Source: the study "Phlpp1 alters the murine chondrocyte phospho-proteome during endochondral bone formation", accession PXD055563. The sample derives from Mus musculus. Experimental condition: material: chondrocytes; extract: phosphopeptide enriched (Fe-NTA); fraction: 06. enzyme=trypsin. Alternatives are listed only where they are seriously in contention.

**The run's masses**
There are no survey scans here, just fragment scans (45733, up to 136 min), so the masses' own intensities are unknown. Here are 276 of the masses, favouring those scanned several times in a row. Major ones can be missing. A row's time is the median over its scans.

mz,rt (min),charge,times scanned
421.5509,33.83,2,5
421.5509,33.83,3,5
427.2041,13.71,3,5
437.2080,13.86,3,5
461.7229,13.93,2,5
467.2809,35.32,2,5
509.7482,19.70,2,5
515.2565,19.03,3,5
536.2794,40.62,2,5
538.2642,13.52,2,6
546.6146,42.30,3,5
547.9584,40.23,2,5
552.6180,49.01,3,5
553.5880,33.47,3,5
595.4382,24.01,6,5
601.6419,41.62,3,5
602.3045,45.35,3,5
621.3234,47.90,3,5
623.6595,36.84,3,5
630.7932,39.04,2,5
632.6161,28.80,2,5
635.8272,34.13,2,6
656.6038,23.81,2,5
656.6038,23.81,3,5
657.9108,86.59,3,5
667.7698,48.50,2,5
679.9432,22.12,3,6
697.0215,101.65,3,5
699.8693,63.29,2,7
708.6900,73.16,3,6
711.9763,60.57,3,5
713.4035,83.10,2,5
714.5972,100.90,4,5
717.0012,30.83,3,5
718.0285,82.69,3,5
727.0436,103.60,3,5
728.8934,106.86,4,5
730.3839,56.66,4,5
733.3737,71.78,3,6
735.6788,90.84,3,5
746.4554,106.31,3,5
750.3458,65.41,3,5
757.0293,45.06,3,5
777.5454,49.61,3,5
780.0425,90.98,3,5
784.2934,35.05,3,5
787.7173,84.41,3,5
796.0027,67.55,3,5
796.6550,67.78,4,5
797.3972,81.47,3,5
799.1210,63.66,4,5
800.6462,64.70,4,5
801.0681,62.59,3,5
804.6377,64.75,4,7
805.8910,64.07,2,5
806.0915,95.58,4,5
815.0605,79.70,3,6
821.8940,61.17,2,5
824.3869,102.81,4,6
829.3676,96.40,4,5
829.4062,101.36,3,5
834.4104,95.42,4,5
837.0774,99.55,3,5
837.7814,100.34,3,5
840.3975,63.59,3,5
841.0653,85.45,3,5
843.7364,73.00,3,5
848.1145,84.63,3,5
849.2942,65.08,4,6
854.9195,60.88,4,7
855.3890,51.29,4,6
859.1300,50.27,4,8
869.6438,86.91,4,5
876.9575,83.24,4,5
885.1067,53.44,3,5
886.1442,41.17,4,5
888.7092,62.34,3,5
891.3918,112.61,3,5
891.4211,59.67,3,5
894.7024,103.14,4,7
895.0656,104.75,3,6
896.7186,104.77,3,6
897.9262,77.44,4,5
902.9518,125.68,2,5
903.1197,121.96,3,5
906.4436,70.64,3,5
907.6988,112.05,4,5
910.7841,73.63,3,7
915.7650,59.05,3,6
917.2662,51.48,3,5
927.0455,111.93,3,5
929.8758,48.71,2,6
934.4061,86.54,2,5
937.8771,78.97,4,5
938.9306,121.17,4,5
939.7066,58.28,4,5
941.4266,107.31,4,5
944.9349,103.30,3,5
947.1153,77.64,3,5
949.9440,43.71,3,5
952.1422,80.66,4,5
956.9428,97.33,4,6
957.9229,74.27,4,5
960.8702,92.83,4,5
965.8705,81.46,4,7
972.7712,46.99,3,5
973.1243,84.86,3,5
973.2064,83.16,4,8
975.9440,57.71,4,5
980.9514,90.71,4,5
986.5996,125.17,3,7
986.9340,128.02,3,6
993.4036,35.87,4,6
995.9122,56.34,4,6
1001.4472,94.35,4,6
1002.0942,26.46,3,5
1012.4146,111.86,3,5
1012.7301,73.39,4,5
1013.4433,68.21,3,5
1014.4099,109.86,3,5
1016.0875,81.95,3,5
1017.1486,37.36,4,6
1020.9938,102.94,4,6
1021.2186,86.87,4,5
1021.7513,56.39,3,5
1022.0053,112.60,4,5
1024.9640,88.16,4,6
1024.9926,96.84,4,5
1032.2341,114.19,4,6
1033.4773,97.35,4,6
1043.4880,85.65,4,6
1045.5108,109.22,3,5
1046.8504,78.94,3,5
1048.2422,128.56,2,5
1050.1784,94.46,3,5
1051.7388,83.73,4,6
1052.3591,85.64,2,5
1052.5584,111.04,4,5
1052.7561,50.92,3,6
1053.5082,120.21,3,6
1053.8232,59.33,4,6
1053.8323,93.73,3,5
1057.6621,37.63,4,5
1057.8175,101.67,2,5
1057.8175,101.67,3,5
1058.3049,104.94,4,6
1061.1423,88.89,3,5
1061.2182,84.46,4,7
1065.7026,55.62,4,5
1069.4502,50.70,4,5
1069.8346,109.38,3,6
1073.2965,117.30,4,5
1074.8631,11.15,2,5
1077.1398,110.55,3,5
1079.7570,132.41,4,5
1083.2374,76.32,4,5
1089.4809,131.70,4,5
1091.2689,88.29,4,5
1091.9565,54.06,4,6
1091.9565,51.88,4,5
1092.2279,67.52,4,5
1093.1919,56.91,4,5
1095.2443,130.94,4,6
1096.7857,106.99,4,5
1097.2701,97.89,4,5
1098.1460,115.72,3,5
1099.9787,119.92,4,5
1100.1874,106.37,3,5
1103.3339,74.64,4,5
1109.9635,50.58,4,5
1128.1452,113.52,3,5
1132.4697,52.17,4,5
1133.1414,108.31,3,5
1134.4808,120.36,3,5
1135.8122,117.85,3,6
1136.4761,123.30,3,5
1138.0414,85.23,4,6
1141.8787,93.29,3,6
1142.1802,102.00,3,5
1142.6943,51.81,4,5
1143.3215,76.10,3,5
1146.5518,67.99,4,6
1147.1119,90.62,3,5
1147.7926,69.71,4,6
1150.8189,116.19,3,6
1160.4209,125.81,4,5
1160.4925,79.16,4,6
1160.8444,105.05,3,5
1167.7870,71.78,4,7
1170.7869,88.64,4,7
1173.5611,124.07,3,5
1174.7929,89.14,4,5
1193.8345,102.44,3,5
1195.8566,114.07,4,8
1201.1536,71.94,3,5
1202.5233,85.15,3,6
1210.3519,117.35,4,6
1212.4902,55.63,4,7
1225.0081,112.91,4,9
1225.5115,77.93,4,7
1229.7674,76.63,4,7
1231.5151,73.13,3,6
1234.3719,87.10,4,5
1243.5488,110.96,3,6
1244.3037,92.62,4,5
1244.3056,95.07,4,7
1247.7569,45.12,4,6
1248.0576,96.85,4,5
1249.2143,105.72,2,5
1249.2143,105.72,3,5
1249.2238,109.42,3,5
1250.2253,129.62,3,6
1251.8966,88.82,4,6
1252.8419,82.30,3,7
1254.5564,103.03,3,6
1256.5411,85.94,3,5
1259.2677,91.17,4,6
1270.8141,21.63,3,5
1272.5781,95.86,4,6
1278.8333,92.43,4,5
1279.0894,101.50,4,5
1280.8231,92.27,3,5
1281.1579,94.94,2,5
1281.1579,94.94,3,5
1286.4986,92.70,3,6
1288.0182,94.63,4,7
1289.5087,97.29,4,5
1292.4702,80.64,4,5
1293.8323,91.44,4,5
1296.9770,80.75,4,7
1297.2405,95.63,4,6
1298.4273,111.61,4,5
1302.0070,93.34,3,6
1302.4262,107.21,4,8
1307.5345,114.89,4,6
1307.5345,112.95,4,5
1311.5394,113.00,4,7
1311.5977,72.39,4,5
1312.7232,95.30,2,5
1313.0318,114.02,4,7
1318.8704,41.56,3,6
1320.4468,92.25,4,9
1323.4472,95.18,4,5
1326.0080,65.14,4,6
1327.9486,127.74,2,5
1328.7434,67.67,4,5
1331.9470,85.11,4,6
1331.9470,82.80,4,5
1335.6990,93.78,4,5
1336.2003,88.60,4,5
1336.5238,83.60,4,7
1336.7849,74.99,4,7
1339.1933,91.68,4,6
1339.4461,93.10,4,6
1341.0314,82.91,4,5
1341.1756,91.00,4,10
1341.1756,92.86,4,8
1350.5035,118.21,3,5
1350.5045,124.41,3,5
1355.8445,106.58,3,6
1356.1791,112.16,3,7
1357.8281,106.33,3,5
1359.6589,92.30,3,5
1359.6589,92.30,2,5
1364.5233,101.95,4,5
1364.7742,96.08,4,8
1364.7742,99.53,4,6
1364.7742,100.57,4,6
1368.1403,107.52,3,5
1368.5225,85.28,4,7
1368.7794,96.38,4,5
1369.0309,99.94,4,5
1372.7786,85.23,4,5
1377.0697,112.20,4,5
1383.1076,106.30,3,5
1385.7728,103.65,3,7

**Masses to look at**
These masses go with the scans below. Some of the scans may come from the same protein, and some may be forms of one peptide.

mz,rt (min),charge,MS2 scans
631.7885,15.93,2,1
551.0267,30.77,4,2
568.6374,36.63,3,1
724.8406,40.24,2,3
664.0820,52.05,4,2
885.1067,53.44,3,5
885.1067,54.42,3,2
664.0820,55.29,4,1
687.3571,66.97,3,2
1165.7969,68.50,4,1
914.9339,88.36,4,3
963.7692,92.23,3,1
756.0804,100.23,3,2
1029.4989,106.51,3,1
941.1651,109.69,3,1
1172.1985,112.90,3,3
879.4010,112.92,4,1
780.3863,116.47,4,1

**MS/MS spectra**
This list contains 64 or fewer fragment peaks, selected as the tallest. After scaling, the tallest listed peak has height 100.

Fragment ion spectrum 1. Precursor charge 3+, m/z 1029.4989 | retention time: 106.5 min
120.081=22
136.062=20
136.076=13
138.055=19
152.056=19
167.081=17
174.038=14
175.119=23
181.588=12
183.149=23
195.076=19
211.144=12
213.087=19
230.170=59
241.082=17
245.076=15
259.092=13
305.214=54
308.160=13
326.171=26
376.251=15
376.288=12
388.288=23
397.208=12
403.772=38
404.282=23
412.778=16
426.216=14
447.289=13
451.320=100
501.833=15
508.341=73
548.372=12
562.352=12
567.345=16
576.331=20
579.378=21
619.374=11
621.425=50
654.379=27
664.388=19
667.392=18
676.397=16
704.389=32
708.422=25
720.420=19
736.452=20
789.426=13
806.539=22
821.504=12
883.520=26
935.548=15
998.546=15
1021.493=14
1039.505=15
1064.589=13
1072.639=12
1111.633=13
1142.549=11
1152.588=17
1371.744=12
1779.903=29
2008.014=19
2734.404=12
Peptide call: (tmtpro)-K(tmtpro)S(ph)PVFSDEDS(ph)DLDFDIGK(tmtpro) 90%; else (tmtpro)-K(tmtpro)S(ph)PVFS(ph)DEDSDLDFDIGK(tmtpro) 10%
Ions assigned under the best match: 120.081 imm F | 305.214 cleaved tag | 403.772 b(2)-H3PO4 2+ | 451.320 y(1) | 501.833 b(4)-H3PO4 2+ | 508.341 y(2) | 621.425 y(3) | 676.397 b(7)-H3PO4 2+ | 736.452 y(4) | 806.539 b(2)-H3PO4 | 883.520 y(5) | 998.546 y(6) | 1111.633 y(7)

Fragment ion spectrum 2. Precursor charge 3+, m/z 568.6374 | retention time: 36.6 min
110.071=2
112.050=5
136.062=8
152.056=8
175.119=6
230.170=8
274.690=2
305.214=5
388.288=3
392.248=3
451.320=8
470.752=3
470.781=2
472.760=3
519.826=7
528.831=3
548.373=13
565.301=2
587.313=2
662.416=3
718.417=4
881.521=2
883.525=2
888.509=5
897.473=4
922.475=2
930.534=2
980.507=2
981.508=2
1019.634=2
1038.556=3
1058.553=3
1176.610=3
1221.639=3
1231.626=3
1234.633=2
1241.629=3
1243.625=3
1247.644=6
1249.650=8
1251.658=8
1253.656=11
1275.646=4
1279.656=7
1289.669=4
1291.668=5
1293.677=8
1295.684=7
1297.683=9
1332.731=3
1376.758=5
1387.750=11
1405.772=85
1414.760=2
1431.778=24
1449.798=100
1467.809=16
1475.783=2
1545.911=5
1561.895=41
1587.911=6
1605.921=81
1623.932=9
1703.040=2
Peptide call: (tmtpro)-STS(ph)RPENPK(tmtpro) 45%; else (tmtpro)-ST(ph)SRPENPK(tmtpro) 40%
Ions assigned under the best match: 274.690 y(2) 2+ | 305.214 cleaved tag | 392.248 b(1) | 451.320 y(1) | 472.760 b(6)-H3PO4 2+ | 548.373 y(2) | 662.416 y(3) | 718.417 b(4)-H3PO4 | 888.509 y(5) | 1058.553 b(7)-H3PO4

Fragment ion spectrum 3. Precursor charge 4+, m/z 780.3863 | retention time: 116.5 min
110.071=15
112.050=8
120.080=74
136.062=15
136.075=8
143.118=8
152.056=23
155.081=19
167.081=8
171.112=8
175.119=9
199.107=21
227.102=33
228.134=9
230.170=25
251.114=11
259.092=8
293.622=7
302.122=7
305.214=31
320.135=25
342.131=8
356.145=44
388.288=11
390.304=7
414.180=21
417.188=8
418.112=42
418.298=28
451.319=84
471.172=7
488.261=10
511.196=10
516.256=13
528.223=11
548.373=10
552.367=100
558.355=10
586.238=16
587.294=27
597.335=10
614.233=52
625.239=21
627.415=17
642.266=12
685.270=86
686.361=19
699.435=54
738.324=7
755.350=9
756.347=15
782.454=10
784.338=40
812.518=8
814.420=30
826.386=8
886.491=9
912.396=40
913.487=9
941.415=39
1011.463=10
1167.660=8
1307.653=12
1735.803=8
Peptide call: (ac)-AHS(ph)PVAVQVPGMQNNIADPEELFTK(tmtpro) 99%
Ions assigned: 110.071 imm H | 120.080 imm F | 143.118 int VA-CO | 155.081 int PG | 171.112 int VA | 199.107 int PE-CO | 227.102 int PE | 228.134 int VQ | 251.114 b(2) | 259.092 int EE | 305.214 cleaved tag | 320.135 b(3)-H3PO4 | 342.131 int DPE | 356.145 int PEE | 414.180 int PGMQ | 417.188 b(4)-H3PO4 | 418.112 b(3) | 451.319 y(1) | 471.172 int DPEE | 516.256 b(5)-H3PO4 | 528.223 int PGMQN | 552.367 y(2) | 586.238 a(5) | 587.294 b(6)-H3PO4 | 614.233 b(5) | 642.266 int PGMQNN | 685.270 b(6) | 686.361 b(7)-H3PO4 | 699.435 y(3) | 756.347 a(7) | 784.338 b(7) | 812.518 y(4) | 814.420 b(8)-H3PO4 | 912.396 b(8) | 913.487 b(9)-H3PO4 | 1011.463 b(9) | 1167.660 y(7)

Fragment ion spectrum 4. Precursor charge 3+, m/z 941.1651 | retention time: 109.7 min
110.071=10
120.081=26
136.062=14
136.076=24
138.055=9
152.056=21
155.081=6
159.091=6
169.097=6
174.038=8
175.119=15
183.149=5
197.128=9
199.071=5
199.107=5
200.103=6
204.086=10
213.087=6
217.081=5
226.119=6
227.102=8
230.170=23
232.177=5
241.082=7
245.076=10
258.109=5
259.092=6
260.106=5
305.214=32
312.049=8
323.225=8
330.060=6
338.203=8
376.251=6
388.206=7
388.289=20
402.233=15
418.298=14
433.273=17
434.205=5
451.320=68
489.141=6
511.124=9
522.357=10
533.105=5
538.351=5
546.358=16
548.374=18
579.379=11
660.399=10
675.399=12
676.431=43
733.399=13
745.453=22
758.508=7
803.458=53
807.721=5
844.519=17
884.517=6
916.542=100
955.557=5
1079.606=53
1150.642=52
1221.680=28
Peptide call: (tmtpro)-QIEQLYAAQLASMQVS(ph)PGAK(tmtpro) 99%
Ions assigned: 136.076 imm Y | 155.081 int PG | 200.103 int AQ | 226.119 int PGA | 258.109 int EQ | 260.106 int MQ | 305.214 cleaved tag | 433.273 b(1) | 434.205 int YAAQ | 451.320 y(1) | 522.357 y(2) | 546.358 b(2) | 579.379 y(3) | 675.399 b(3) | 676.431 y(4) | 745.453 y(5)-H3PO4 | 803.458 b(4) | 844.519 y(6)-H3PO4 | 916.542 b(5) | 1079.606 b(6) | 1150.642 b(7) | 1221.680 b(8)

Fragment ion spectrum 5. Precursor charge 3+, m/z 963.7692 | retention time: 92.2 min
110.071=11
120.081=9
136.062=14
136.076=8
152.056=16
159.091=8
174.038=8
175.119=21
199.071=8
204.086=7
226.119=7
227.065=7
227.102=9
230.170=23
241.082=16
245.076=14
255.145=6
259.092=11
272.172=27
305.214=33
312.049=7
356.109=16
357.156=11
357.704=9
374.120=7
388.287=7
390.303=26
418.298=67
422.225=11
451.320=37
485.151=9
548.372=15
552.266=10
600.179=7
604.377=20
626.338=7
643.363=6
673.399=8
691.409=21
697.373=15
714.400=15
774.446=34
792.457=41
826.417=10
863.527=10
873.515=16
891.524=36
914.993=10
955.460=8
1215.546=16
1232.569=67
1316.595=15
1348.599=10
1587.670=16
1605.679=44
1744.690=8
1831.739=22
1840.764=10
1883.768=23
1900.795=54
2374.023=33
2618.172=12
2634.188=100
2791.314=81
Peptide call: (tmtpro)-IWSTVPT(ph)DEEDEMEEATNRPR 99%
Ions assigned: 159.091 imm W | 175.119 y(1) | 227.065 int DE-H2O | 241.082 int EE-H2O | 245.076 int DE | 255.145 y(2)-NH3 | 259.092 int EE | 272.172 y(2) | 305.214 cleaved tag | 356.109 int DEE-H2O | 357.704 y(6) 2+ | 374.120 int DEE | 390.303 a(1) | 418.298 b(1) | 422.225 y(7) 2+ | 552.266 y(9) 2+ | 604.377 b(2) | 626.338 y(5)-NH3 | 643.363 y(5) | 673.399 b(3)-H2O | 691.409 b(3) | 697.373 y(6)-NH3 | 714.400 y(6) | 774.446 b(4)-H2O | 792.457 b(4) | 826.417 y(7)-NH3 | 863.527 a(5) | 873.515 b(5)-H2O | 891.524 b(5) | 955.460 y(8)-NH3 | 1215.546 y(10)-NH3 | 1232.569 y(10) | 1587.670 y(13)-H2O | 1605.679 y(13) | 1900.795 y(16)-H3PO4 | 2374.023 y(20)-H3PO4

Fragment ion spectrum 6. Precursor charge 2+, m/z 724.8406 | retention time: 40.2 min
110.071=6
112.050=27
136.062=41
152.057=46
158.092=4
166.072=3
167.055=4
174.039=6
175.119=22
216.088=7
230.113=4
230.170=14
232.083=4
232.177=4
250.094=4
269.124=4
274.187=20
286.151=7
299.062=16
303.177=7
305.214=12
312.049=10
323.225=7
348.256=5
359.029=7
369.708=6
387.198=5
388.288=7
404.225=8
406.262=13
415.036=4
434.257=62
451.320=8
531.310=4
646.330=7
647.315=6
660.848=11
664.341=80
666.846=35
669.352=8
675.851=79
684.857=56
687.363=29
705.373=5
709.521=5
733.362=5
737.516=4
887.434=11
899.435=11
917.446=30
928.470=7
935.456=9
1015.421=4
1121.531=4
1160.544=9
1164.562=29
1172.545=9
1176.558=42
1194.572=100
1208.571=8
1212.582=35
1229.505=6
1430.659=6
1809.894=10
Peptide call: (tmtpro)-EPSS(ph)PYTQR 90%; else (tmtpro)-EPS(ph)SPYTQR 10%
Ions assigned under the best match: 158.092 y(1)-NH3 | 175.119 y(1) | 286.151 y(2)-NH3 | 303.177 y(2) | 305.214 cleaved tag | 387.198 y(3)-NH3 | 404.225 y(3) | 406.262 a(1) | 434.257 b(1) | 531.310 b(2) | 646.330 y(5)-H2O | 647.315 y(5)-NH3 | 664.341 y(5) | 675.851 p-H3PO4 2+ | 687.363 b(4)-H3PO4 | 733.362 y(6)-H3PO4 | 917.446 y(8)-H3PO4 | 1015.421 y(8)

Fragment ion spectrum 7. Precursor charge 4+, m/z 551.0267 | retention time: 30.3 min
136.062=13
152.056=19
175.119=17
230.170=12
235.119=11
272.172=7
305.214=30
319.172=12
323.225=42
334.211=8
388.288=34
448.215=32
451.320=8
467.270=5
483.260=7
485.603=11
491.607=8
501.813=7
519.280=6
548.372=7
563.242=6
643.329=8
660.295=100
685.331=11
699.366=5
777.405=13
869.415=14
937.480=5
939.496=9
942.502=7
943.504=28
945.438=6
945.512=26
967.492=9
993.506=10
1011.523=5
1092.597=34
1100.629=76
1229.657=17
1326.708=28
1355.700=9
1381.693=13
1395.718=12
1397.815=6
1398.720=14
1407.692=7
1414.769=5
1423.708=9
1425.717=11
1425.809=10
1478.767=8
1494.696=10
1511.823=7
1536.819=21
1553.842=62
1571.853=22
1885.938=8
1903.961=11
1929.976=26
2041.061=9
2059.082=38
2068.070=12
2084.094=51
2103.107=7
Peptide call: (tmtpro)-NTSTS(ph)PHK(tmtpro)PDEGSR 60%; else (tmtpro)-NT(ph)STSPHK(tmtpro)PDEGSR 15%; else (tmtpro)-NTS(ph)TSPHK(tmtpro)PDEGSR 15%; else (tmtpro)-NTST(ph)SPHK(tmtpro)PDEGSR 10%
Ions assigned under the best match: 175.119 y(1) | 305.214 cleaved tag | 319.172 y(3) | 448.215 y(4) | 563.242 y(5) | 660.295 y(6) | 777.405 b(5)-H3PO4 | 1011.523 b(7)-H3PO4 | 1092.597 y(7) | 1229.657 y(8) | 1326.708 y(9) | 1395.718 y(10)-H3PO4

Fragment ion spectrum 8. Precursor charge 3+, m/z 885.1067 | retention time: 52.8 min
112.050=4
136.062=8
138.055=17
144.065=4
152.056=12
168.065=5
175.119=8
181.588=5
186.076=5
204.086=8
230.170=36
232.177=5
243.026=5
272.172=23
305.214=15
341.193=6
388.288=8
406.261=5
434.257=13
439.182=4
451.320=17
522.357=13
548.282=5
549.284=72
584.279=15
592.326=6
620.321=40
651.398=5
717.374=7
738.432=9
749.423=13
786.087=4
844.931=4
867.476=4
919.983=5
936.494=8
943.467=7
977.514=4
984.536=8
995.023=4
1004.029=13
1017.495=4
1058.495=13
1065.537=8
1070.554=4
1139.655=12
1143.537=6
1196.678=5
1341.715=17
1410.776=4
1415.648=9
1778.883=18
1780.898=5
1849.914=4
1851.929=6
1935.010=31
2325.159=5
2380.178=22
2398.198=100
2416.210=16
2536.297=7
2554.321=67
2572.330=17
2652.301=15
Peptide call: (tmtpro)-EDAPPEDK(tmtpro)ES(ph)ESEAK(tmtpro) 99%
Ions assigned: 305.214 cleaved tag | 406.261 a(1) | 434.257 b(1) | 439.182 int PPED | 451.320 y(1) | 522.357 y(2) | 549.284 b(2) | 592.326 a(3) | 620.321 b(3) | 651.398 y(3) | 717.374 b(4) | 738.432 y(4) | 749.423 y(8)-H3PO4 2+ | 844.931 b(10)-H3PO4 2+ | 867.476 y(5) | 919.983 y(11)-H3PO4 2+ | 936.494 y(6)-H3PO4 | 943.467 b(6) | 1004.029 y(13)-H3PO4 2+ | 1017.495 y(12) 2+ | 1058.495 b(7) | 1065.537 y(7)-H3PO4

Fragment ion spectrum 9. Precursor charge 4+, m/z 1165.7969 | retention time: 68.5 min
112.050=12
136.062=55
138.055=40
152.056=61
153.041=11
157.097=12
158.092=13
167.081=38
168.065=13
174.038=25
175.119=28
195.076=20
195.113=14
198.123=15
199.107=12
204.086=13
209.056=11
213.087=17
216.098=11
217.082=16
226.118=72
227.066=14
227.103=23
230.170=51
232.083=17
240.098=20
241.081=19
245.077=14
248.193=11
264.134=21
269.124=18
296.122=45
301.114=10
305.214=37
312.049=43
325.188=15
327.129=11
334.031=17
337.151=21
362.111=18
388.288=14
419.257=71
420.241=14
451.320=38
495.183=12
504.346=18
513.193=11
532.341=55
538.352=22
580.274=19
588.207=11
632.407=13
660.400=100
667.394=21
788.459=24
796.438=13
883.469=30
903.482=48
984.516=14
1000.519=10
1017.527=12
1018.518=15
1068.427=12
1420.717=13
Peptide call: (tmtpro)-NIQQDN(deam)S(ph)EAGTQPQVQTDGQQTSQSPPSPELTSEESK(tmtpro) 15%; else (tmtpro)-NIQQDNS(ph)EAGTQPQVQTDGQQTSQ(deam)SPPSPELTSEESK(tmtpro) 10%; else (tmtpro)-NIQQDNS(ph)EAGTQPQVQ(deam)TDGQQTSQSPPSPELTSEESK(tmtpro) 10%; else (tmtpro)-NIQQDNS(ph)EAGTQPQ(deam)VQTDGQQTSQSPPSPELTSEESK(tmtpro) 10%
Ions assigned under the best match: 301.114 int DGQ | 305.214 cleaved tag | 325.188 int PQV | 419.257 b(1) | 451.320 y(1) | 504.346 a(2) | 532.341 b(2) | 538.352 y(2) | 632.407 a(3) | 660.400 b(3) | 667.394 y(3) | 788.459 b(4) | 796.438 y(4) | 883.469 y(5) | 903.482 b(5) | 984.516 y(6) | 1018.518 b(6)

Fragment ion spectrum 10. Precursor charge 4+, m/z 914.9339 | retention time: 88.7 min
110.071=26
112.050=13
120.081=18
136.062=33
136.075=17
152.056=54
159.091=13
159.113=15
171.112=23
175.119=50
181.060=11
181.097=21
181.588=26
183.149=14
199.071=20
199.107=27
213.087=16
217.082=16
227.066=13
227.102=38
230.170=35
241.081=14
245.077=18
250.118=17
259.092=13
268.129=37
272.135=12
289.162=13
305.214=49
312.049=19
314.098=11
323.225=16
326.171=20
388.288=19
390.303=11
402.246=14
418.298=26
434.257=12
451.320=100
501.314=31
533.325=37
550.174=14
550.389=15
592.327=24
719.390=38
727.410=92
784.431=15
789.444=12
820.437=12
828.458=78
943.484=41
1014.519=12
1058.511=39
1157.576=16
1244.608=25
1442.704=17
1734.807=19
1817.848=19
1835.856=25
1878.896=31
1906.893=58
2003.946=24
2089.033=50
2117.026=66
Peptide call: (tmtpro)-LDGETAS(ph)DSESRAETAPLPTSVDDTPEVLNR 55%; else (tmtpro)-LDGETASDS(ph)ESRAETAPLPTSVDDTPEVLNR 20%; else (tmtpro)-LDGETASDSES(ph)RAETAPLPTSVDDTPEVLNR 10%; else (tmtpro)-LDGET(ph)ASDSESRAETAPLPTSVDDTPEVLNR 10%
Ions assigned under the best match: 171.112 int PT-CO | 175.119 y(1) | 181.097 int PT-H2O | 199.071 int SE-H2O | 199.107 int PT | 217.082 int SE | 227.102 int PE | 272.135 y(2)-NH3 | 289.162 y(2) | 305.214 cleaved tag | 326.171 int PEV | 390.303 a(1) | 402.246 y(3) | 418.298 b(1) | 501.314 y(4) | 533.325 b(2) | 719.390 b(4) | 727.410 y(6) | 820.437 b(5) | 828.458 y(7) | 943.484 y(8) | 1058.511 y(9) | 1157.576 y(10) | 1244.608 y(11) | 1442.704 y(13) | 1734.807 b(14)-H3PO4 | 1835.856 b(15)-H3PO4 | 1906.893 b(16)-H3PO4 | 2003.946 b(17)-H3PO4 | 2117.026 b(18)-H3PO4

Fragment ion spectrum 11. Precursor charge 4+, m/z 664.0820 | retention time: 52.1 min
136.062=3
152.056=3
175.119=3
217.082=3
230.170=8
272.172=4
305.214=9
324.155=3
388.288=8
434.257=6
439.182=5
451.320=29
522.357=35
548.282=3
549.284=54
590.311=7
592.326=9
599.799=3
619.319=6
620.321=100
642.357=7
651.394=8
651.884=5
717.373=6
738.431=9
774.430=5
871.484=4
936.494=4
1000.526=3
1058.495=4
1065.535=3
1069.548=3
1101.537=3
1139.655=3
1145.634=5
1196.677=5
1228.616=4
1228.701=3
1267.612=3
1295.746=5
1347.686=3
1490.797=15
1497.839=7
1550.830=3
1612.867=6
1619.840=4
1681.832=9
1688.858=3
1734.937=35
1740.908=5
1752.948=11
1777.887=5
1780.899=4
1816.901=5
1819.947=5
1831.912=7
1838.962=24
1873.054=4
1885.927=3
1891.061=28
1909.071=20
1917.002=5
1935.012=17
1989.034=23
Same neutral mass as scan 8, at another charge. Shared peaks include scan 8's b(2), b(3), b(4), b(7), y(1), y(2), y(3) and y(4).
Peptide call: (tmtpro)-EDAPPEDK(tmtpro)ES(ph)ESEAK(tmtpro) 95%
Ions assigned: 217.082 int ES | 305.214 cleaved tag | 324.155 int PPE | 434.257 b(1) | 439.182 int PPED | 451.320 y(1) | 522.357 y(2) | 549.284 b(2) | 592.326 a(3) | 620.321 b(3) | 651.394 y(3) | 717.373 b(4) | 738.431 y(4) | 774.430 int PEDK(tmtpro) | 871.484 int PPEDK(tmtpro) | 936.494 y(6)-H3PO4 | 1000.526 int PPEDK(tmtpro)E | 1058.495 b(7) | 1065.535 y(7)-H3PO4 | 1490.797 b(8) | 1497.839 y(8)-H3PO4 | 1612.867 y(9)-H3PO4 | 1619.840 b(9) | 1688.858 b(10)-H3PO4 | 1838.962 y(11)-H3PO4

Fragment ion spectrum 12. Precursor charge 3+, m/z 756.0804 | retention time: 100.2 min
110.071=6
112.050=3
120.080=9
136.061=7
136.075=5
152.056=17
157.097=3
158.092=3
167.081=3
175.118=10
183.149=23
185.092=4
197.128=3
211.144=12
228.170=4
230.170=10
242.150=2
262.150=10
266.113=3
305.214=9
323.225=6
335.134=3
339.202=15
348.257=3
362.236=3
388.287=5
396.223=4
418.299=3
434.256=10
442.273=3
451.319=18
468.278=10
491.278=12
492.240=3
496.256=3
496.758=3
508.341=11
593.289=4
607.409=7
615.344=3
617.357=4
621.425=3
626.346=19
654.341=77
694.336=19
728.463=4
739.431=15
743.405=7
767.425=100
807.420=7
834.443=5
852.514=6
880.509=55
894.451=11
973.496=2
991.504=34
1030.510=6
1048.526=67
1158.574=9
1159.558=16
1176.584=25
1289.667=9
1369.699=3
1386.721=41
Peptide call: (tmtpro)-EGYIIPLQGPSLTTTESR 99%
Ions assigned: 136.075 imm Y | 157.097 int PS-CO | 158.092 y(1)-NH3 | 167.081 int PS-H2O | 175.118 y(1) | 183.149 int IP-CO | 185.092 int PS | 211.144 int IP | 242.150 int LQ | 262.150 y(2) | 305.214 cleaved tag | 339.202 int PLQ | 396.223 int PLQG | 434.256 b(1) | 491.278 b(2) | 492.240 y(4) | 496.256 y(9) 2+ | 496.758 y(9) 2+ isotope | 593.289 y(5) | 626.346 a(3) | 654.341 b(3) | 694.336 y(6) | 739.431 a(4) | 767.425 b(4) | 807.420 y(7) | 852.514 a(5) | 880.509 b(5) | 894.451 y(8) | 973.496 y(9)-H2O | 991.504 y(9) | 1030.510 y(10)-H2O | 1048.526 y(10) | 1158.574 y(11)-H2O | 1159.558 y(11)-NH3 | 1176.584 y(11) | 1289.667 y(12) | 1369.699 y(13)-NH3 | 1386.721 y(13)

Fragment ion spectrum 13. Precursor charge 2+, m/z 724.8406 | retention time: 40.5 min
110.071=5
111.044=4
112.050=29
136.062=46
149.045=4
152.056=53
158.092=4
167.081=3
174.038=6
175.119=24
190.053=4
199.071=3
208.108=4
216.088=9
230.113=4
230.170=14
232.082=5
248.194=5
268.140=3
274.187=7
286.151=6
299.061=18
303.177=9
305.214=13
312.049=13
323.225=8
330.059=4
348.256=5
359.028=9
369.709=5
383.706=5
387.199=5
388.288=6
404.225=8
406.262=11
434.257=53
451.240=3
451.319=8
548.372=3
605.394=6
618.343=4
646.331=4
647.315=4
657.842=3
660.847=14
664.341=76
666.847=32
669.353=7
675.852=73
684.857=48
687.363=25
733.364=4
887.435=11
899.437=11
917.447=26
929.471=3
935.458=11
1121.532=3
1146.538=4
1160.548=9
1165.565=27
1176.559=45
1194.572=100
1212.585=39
The same precursor as scan 6 and at about the same time. Shared peaks include scan 6's b(1), y(1), y(2), y(3) and y(5).
Peptide call: (tmtpro)-EPSS(ph)PYTQR 99%
Ions assigned: 158.092 y(1)-NH3 | 175.119 y(1) | 286.151 y(2)-NH3 | 303.177 y(2) | 305.214 cleaved tag | 387.199 y(3)-NH3 | 404.225 y(3) | 406.262 a(1) | 434.257 b(1) | 618.343 b(3) | 646.331 y(5)-H2O | 647.315 y(5)-NH3 | 664.341 y(5) | 675.852 p-H3PO4 2+ | 687.363 b(4)-H3PO4 | 733.364 y(6)-H3PO4 | 917.447 y(8)-H3PO4

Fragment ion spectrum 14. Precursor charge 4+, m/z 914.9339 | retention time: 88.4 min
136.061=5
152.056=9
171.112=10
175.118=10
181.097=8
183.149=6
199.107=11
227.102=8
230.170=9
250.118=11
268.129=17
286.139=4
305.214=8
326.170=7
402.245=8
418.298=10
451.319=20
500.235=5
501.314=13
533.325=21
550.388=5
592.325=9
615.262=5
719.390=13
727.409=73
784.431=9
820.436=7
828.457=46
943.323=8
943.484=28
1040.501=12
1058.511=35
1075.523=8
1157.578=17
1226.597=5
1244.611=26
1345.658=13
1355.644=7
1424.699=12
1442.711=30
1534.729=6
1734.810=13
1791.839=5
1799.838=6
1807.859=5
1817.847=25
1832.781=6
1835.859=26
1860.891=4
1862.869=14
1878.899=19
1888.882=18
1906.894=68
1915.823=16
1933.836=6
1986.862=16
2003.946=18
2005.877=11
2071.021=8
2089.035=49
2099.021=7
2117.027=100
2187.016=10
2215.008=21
Peptide call: (tmtpro)-LDGETAS(ph)DSESRAETAPLPTSVDDTPEVLNR 60%; else (tmtpro)-LDGETASDS(ph)ESRAETAPLPTSVDDTPEVLNR 20%; else (tmtpro)-LDGETASDSES(ph)RAETAPLPTSVDDTPEVLNR 15%
Ions assigned under the best match: 171.112 int PT-CO | 175.118 y(1) | 181.097 int PT-H2O | 199.107 int PT | 227.102 int PE | 268.129 int PTS-H2O | 286.139 int PTS | 305.214 cleaved tag | 326.170 int PEV | 402.245 y(3) | 418.298 b(1) | 500.235 int PTSVD | 501.314 y(4) | 533.325 b(2) | 615.262 int PTSVDD | 719.390 b(4) | 727.409 y(6) | 820.436 b(5) | 828.457 y(7) | 943.484 y(8) | 1040.501 y(9)-H2O | 1058.511 y(9) | 1075.523 b(8)-H3PO4 | 1157.578 y(10) | 1226.597 y(11)-H2O | 1244.611 y(11) | 1345.658 y(12) | 1424.699 y(13)-H2O | 1442.711 y(13) | 1534.729 b(12)-H3PO4 | 1734.810 b(14)-H3PO4 | 1832.781 b(14) | 1835.859 b(15)-H3PO4 | 1906.894 b(16)-H3PO4 | 1915.823 b(15)-H2O | 1933.836 b(15) | 1986.862 b(16)-H2O | 2003.946 b(17)-H3PO4 | 2117.027 b(18)-H3PO4 | 2187.016 a(18) | 2215.008 b(18)

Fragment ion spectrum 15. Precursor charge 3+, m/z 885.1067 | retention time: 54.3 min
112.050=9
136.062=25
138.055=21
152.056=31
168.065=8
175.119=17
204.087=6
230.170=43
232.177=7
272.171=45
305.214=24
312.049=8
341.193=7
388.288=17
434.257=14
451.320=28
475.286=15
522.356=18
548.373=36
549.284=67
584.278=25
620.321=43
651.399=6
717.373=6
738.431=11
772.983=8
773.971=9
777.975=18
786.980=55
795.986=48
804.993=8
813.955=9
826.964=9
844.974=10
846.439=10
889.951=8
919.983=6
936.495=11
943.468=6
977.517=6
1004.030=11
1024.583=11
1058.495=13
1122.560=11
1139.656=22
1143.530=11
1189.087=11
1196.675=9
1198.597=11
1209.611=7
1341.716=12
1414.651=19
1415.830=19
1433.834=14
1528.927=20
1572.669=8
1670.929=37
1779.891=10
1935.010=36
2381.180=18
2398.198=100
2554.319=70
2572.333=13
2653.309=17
The same precursor as scan 8, but 2 min later. Shared peaks include scan 8's b(3), b(4), b(6), b(7), y(1), y(2), y(3) and y(4).
Peptide call: (tmtpro)-EDAPPEDK(tmtpro)ES(ph)ESEAK(tmtpro) 90%; else (tmtpro)-EDAPPEDK(tmtpro)ESES(ph)EAK(tmtpro) 5%
Ions assigned under the best match: 305.214 cleaved tag | 434.257 b(1) | 451.320 y(1) | 522.356 y(2) | 549.284 b(2) | 620.321 b(3) | 651.399 y(3) | 717.373 b(4) | 738.431 y(4) | 919.983 y(11)-H3PO4 2+ | 936.495 y(6)-H3PO4 | 943.468 b(6) | 1004.030 y(13)-H3PO4 2+ | 1058.495 b(7) | 2653.309 p

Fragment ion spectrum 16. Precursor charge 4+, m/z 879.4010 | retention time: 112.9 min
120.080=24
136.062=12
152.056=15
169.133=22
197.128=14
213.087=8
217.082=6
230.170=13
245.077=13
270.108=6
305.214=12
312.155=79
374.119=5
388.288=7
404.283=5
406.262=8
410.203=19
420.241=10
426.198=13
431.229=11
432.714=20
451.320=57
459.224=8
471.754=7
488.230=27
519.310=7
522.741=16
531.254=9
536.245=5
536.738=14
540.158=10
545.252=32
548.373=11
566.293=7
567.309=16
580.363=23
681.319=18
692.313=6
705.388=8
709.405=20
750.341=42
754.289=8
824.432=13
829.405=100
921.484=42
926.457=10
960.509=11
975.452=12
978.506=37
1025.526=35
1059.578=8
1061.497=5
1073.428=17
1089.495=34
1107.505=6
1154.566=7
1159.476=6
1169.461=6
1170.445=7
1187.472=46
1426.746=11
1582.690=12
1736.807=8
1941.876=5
Peptide call: (tmtpro)-DFFDPVES(ph)DEDITGVDEELGPDEEK(tmtpro) 95%; else (tmtpro)-DFFDPVESDEDIT(ph)GVDEELGPDEEK(tmtpro) 5%
Ions assigned under the best match: 120.080 imm F | 270.108 int GPD | 305.214 cleaved tag | 312.155 int DPV | 374.119 int DEE | 420.241 b(1) | 451.320 y(1) | 459.224 int FDPV | 567.309 b(2) | 580.363 y(2) | 709.405 y(3) | 824.432 y(4) | 829.405 b(4) | 921.484 y(5) | 926.457 b(5) | 978.506 y(6) | 1025.526 b(6) | 1154.566 b(7) | 1582.690 b(11)-H3PO4

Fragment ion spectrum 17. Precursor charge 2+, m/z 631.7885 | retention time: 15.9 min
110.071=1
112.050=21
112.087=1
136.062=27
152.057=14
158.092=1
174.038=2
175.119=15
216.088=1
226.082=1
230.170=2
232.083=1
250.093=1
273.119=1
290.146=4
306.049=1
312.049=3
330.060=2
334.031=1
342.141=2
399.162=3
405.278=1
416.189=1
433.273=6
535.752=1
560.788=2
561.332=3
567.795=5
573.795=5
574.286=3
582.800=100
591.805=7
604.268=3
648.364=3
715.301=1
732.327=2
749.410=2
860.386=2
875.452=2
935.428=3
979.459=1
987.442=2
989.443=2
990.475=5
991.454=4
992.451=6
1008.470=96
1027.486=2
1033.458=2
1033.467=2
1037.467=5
Peptide call: (tmtpro)-QQSTGS(ph)DR 98%
Ions assigned: 112.087 imm R-NH3 | 158.092 y(1)-NH3 | 175.119 y(1) | 273.119 y(2)-NH3 | 290.146 y(2) | 405.278 a(1) | 416.189 y(4)-H3PO4 | 433.273 b(1) | 561.332 b(2) | 582.800 p-H3PO4 2+ | 604.268 y(6)-H3PO4 | 648.364 b(3) | 732.327 y(7)-H3PO4 | 749.410 b(4) | 875.452 b(6)-H3PO4 | 990.475 b(7)-H3PO4

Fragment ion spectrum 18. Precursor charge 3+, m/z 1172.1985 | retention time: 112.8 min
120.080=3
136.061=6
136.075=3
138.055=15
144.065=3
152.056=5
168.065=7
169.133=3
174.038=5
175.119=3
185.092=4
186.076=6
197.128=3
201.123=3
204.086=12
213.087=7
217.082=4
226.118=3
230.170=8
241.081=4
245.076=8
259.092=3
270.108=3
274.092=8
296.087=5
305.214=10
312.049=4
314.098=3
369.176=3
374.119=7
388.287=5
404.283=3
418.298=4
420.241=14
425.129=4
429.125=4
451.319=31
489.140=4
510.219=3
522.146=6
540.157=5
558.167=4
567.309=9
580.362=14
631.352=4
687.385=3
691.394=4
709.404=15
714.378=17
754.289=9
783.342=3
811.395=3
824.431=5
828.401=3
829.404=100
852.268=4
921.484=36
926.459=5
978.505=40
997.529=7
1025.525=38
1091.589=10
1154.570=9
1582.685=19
The same neutral mass as scan 16, at another charge and at about the same time. Recurring here: that scan's b(6), b(7), y(1), y(2), y(3), y(4), y(5) and y(6).
Peptide call: (tmtpro)-DFFDPVES(ph)DEDITGVDEELGPDEEK(tmtpro) 95%
Ions assigned: 120.080 imm F | 169.133 int PV-CO | 185.092 int DP-CO | 197.128 int PV | 213.087 int DP | 217.082 int DE-CO | 241.081 int EE-H2O | 245.076 int DE | 259.092 int EE | 270.108 int GPD | 305.214 cleaved tag | 374.119 int DEE | 420.241 b(1) | 451.319 y(1) | 567.309 b(2) | 580.362 y(2) | 691.394 y(3)-H2O | 709.404 y(3) | 714.378 b(3) | 811.395 b(4)-H2O | 824.431 y(4) | 829.404 b(4) | 921.484 y(5) | 926.459 b(5) | 978.505 y(6) | 997.529 a(6) | 1025.525 b(6) | 1091.589 y(7) | 1154.570 b(7) | 1582.685 b(11)-H3PO4

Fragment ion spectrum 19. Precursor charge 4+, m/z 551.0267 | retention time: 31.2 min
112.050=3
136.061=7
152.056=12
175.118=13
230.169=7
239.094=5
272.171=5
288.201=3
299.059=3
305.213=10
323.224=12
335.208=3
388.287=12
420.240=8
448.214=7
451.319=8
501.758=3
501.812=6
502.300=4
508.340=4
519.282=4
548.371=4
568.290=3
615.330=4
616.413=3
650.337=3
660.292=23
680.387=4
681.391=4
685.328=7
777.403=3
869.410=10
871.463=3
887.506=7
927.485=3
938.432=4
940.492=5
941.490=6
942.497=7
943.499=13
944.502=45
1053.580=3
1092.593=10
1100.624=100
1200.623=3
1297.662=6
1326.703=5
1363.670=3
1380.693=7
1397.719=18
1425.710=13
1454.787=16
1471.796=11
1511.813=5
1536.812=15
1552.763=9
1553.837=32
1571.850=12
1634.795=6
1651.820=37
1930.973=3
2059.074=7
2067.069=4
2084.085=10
Peptide call: (tmtpro)-NTSTS(ph)PHK(tmtpro)PDEGSR 55%; else (tmtpro)-NT(ph)STSPHK(tmtpro)PDEGSR 15%; else (tmtpro)-NTS(ph)TSPHK(tmtpro)PDEGSR 10%; else (tmtpro)-NTST(ph)SPHK(tmtpro)PDEGSR 10%
Ions assigned under the best match: 175.118 y(1) | 305.213 cleaved tag | 448.214 y(4) | 615.330 y(8) 2+ | 660.292 y(6) | 777.403 b(5)-H3PO4 | 1092.593 y(7) | 1326.703 y(9)

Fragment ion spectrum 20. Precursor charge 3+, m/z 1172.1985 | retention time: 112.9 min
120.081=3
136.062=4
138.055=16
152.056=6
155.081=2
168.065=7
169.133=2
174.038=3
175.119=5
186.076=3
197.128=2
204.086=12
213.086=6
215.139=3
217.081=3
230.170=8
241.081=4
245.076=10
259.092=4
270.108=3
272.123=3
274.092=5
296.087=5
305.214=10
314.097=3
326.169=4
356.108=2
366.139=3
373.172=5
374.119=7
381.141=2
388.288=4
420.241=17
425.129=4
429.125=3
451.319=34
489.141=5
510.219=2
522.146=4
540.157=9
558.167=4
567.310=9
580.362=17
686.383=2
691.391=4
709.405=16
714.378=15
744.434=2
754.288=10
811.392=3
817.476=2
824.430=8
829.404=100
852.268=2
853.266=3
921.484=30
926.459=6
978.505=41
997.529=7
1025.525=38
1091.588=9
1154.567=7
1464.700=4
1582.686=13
The same precursor as scan 18 and at about the same time. The peaks in common include that scan's b(7), y(1), y(2), y(3), y(4), y(5), y(6) and y(7).
Peptide call: (tmtpro)-DFFDPVES(ph)DEDITGVDEELGPDEEK(tmtpro) 95%
Ions assigned: 120.081 imm F | 155.081 int GP | 169.133 int PV-CO | 197.128 int PV | 213.086 int DP | 215.139 int IT | 217.081 int DE-CO | 241.081 int EE-H2O | 245.076 int DE | 259.092 int EE | 270.108 int GPD | 272.123 int GVD | 305.214 cleaved tag | 326.169 int PVE | 356.108 int DEE-H2O | 373.172 int TGVD | 374.119 int DEE | 420.241 b(1) | 451.319 y(1) | 567.310 b(2) | 580.362 y(2) | 686.383 a(3) | 691.391 y(3)-H2O | 709.405 y(3) | 714.378 b(3) | 811.392 b(4)-H2O | 824.430 y(4) | 829.404 b(4) | 921.484 y(5) | 926.459 b(5) | 978.505 y(6) | 997.529 a(6) | 1025.525 b(6) | 1091.588 y(7) | 1154.567 b(7) | 1464.700 y(10) | 1582.686 b(11)-H3PO4

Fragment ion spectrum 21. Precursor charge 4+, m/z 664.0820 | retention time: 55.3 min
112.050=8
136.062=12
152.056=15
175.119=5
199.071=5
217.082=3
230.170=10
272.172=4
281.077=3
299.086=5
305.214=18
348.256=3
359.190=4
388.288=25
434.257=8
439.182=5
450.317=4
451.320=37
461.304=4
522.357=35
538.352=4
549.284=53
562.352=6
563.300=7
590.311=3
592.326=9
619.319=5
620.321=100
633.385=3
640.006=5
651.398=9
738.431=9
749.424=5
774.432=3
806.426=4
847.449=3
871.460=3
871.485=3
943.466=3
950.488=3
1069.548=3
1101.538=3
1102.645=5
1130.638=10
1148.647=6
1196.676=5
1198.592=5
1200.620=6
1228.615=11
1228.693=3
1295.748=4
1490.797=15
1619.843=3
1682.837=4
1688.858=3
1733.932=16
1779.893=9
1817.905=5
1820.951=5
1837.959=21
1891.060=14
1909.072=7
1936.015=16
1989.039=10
Same precursor as scan 11, but 3 min later. The peaks in common include scan 11's b(2), b(3), b(8), b(9), y(1), y(2), y(3) and y(4).
Peptide call: (tmtpro)-EDAPPEDK(tmtpro)ES(ph)ESEAK(tmtpro) 98%
Ions assigned: 199.071 int ES-H2O | 217.082 int ES | 305.214 cleaved tag | 434.257 b(1) | 439.182 int PPED | 451.320 y(1) | 522.357 y(2) | 549.284 b(2) | 562.352 int K(tmtpro)E | 592.326 a(3) | 620.321 b(3) | 633.385 y(3)-H2O | 651.398 y(3) | 738.431 y(4) | 749.424 y(8)-H3PO4 2+ | 774.432 int PEDK(tmtpro) | 806.426 int EDK(tmtpro)E | 871.460 y(10)-H3PO4 2+ | 871.485 int PPEDK(tmtpro) | 943.466 b(6) | 1490.797 b(8) | 1619.843 b(9) | 1688.858 b(10)-H3PO4 | 1817.905 b(11)-H3PO4 | 1936.015 y(12)-H3PO4

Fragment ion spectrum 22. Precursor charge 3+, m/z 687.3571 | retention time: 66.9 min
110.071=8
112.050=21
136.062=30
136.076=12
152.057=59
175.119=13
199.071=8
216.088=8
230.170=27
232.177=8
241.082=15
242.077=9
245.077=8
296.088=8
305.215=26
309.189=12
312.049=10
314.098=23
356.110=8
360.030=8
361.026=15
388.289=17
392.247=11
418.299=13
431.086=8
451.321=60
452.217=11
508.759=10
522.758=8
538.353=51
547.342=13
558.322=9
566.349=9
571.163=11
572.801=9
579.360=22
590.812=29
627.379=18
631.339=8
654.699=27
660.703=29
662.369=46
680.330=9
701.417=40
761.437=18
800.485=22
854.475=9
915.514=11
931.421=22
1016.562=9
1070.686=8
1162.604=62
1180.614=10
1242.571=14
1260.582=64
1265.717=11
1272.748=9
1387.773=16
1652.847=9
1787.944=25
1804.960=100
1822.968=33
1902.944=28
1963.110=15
Peptide call: (tmtpro)-SRS(ph)SELTDVYSK(tmtpro) 95%
Ions assigned: 136.076 imm Y | 305.215 cleaved tag | 309.189 b(3)-H3PO4 2+ | 392.247 b(1) | 451.321 y(1) | 522.758 b(6) 2+ | 538.353 y(2) | 631.339 b(9)-H3PO4 2+ | 654.699 p-H3PO4 3+ | 680.330 b(9) 2+ | 701.417 y(3) | 800.485 y(4) | 915.514 y(5) | 931.421 b(5) | 1016.562 y(6) | 1162.604 b(8)-H3PO4 | 1242.571 b(8)-H2O | 1260.582 b(8)

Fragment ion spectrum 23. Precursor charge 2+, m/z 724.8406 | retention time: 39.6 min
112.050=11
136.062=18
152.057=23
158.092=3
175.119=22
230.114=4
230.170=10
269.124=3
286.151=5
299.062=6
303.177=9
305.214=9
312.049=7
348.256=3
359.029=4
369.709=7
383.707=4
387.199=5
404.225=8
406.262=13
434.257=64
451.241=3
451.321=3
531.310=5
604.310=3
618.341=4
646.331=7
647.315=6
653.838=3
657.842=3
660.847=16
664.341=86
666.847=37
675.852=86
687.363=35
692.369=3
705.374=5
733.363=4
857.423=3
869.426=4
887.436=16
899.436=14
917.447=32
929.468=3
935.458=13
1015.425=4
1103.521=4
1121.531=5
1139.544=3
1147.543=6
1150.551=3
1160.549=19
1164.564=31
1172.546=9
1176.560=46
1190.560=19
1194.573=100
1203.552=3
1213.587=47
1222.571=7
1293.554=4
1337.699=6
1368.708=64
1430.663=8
Same precursor as scan 6. The peaks in common include scan 6's b(1), b(2), y(1), y(2), y(3), y(5) and y(8).
Peptide call: (tmtpro)-EPSS(ph)PYTQR 98%
Ions assigned: 158.092 y(1)-NH3 | 175.119 y(1) | 286.151 y(2)-NH3 | 303.177 y(2) | 305.214 cleaved tag | 387.199 y(3)-NH3 | 404.225 y(3) | 406.262 a(1) | 434.257 b(1) | 531.310 b(2) | 618.341 b(3) | 646.331 y(5)-H2O | 647.315 y(5)-NH3 | 664.341 y(5) | 675.852 p-H3PO4 2+ | 687.363 b(4)-H3PO4 | 733.363 y(6)-H3PO4 | 917.447 y(8)-H3PO4 | 1015.425 y(8)

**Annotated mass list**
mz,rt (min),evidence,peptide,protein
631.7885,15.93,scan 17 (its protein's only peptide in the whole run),(tmtpro)-QQSTGS(ph)DR,Myo1e (rests on one peptide)
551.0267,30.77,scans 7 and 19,(tmtpro)-NTSTS(ph)PHK(tmtpro)PDEGSR (site uncertain),Sox6
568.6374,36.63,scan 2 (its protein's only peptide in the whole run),(tmtpro)-STS(ph)RPENPK(tmtpro) (site uncertain),Nr3c1 (rests on one peptide)
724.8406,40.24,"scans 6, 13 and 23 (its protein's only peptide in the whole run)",(tmtpro)-EPSS(ph)PYTQR,Tent4a (rests on one peptide)
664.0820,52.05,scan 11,(tmtpro)-EDAPPEDK(tmtpro)ES(ph)ESEAK(tmtpro),Cds2
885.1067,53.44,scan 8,(tmtpro)-EDAPPEDK(tmtpro)ES(ph)ESEAK(tmtpro),Cds2
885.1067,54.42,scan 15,(tmtpro)-EDAPPEDK(tmtpro)ES(ph)ESEAK(tmtpro) (site uncertain),Cds2
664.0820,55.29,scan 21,(tmtpro)-EDAPPEDK(tmtpro)ES(ph)ESEAK(tmtpro),Cds2
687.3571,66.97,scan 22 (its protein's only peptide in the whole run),(tmtpro)-SRS(ph)SELTDVYSK(tmtpro),Ankrd12 (rests on one peptide)
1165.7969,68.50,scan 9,(tmtpro)-NIQQDN(deam)S(ph)EAGTQPQVQTDGQQTSQSPPSPELTSEESK(tmtpro) (only a guess),"Hsph1, if the peptide is right"
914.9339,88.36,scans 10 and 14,(tmtpro)-LDGETAS(ph)DSESRAETAPLPTSVDDTPEVLNR (site uncertain),Cds2
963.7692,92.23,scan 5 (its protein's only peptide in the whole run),(tmtpro)-IWSTVPT(ph)DEEDEMEEATNRPR,Wdr12 (rests on one peptide)
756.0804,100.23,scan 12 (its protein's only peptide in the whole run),(tmtpro)-EGYIIPLQGPSLTTTESR,Gaa (rests on one peptide)
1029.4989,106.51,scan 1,(tmtpro)-K(tmtpro)S(ph)PVFSDEDS(ph)DLDFDIGK(tmtpro) (site uncertain),Mphosph10
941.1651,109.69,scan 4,(tmtpro)-QIEQLYAAQLASMQVS(ph)PGAK(tmtpro),Sox6
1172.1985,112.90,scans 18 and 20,(tmtpro)-DFFDPVES(ph)DEDITGVDEELGPDEEK(tmtpro),Mphosph10
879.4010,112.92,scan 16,(tmtpro)-DFFDPVES(ph)DEDITGVDEELGPDEEK(tmtpro) (site uncertain),Mphosph10
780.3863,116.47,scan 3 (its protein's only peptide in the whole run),(ac)-AHS(ph)PVAVQVPGMQNNIADPEELFTK(tmtpro),Stk26 (rests on one peptide)

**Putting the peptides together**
- Scans 1, 16, 18 and 20: 2 peptides of U3 small nucleolar ribonucleoprotein protein MPP10 (Mphosph10, Q810V0). These scans cover residues 163-180 and 270-294 of its 681 residues.
- Scans 4, 7 and 19: 2 peptides of Transcription factor SOX-6 (Sox6, P40645). These scans cover residues 94-107 and 365-384 of its 827 residues.
- Scans 8, 10, 11, 14, 15 and 21: 2 peptides of Phosphatidate cytidylyltransferase 2 (Cds2, Q99L43). These scans cover residues 11-56 of its 444 residues.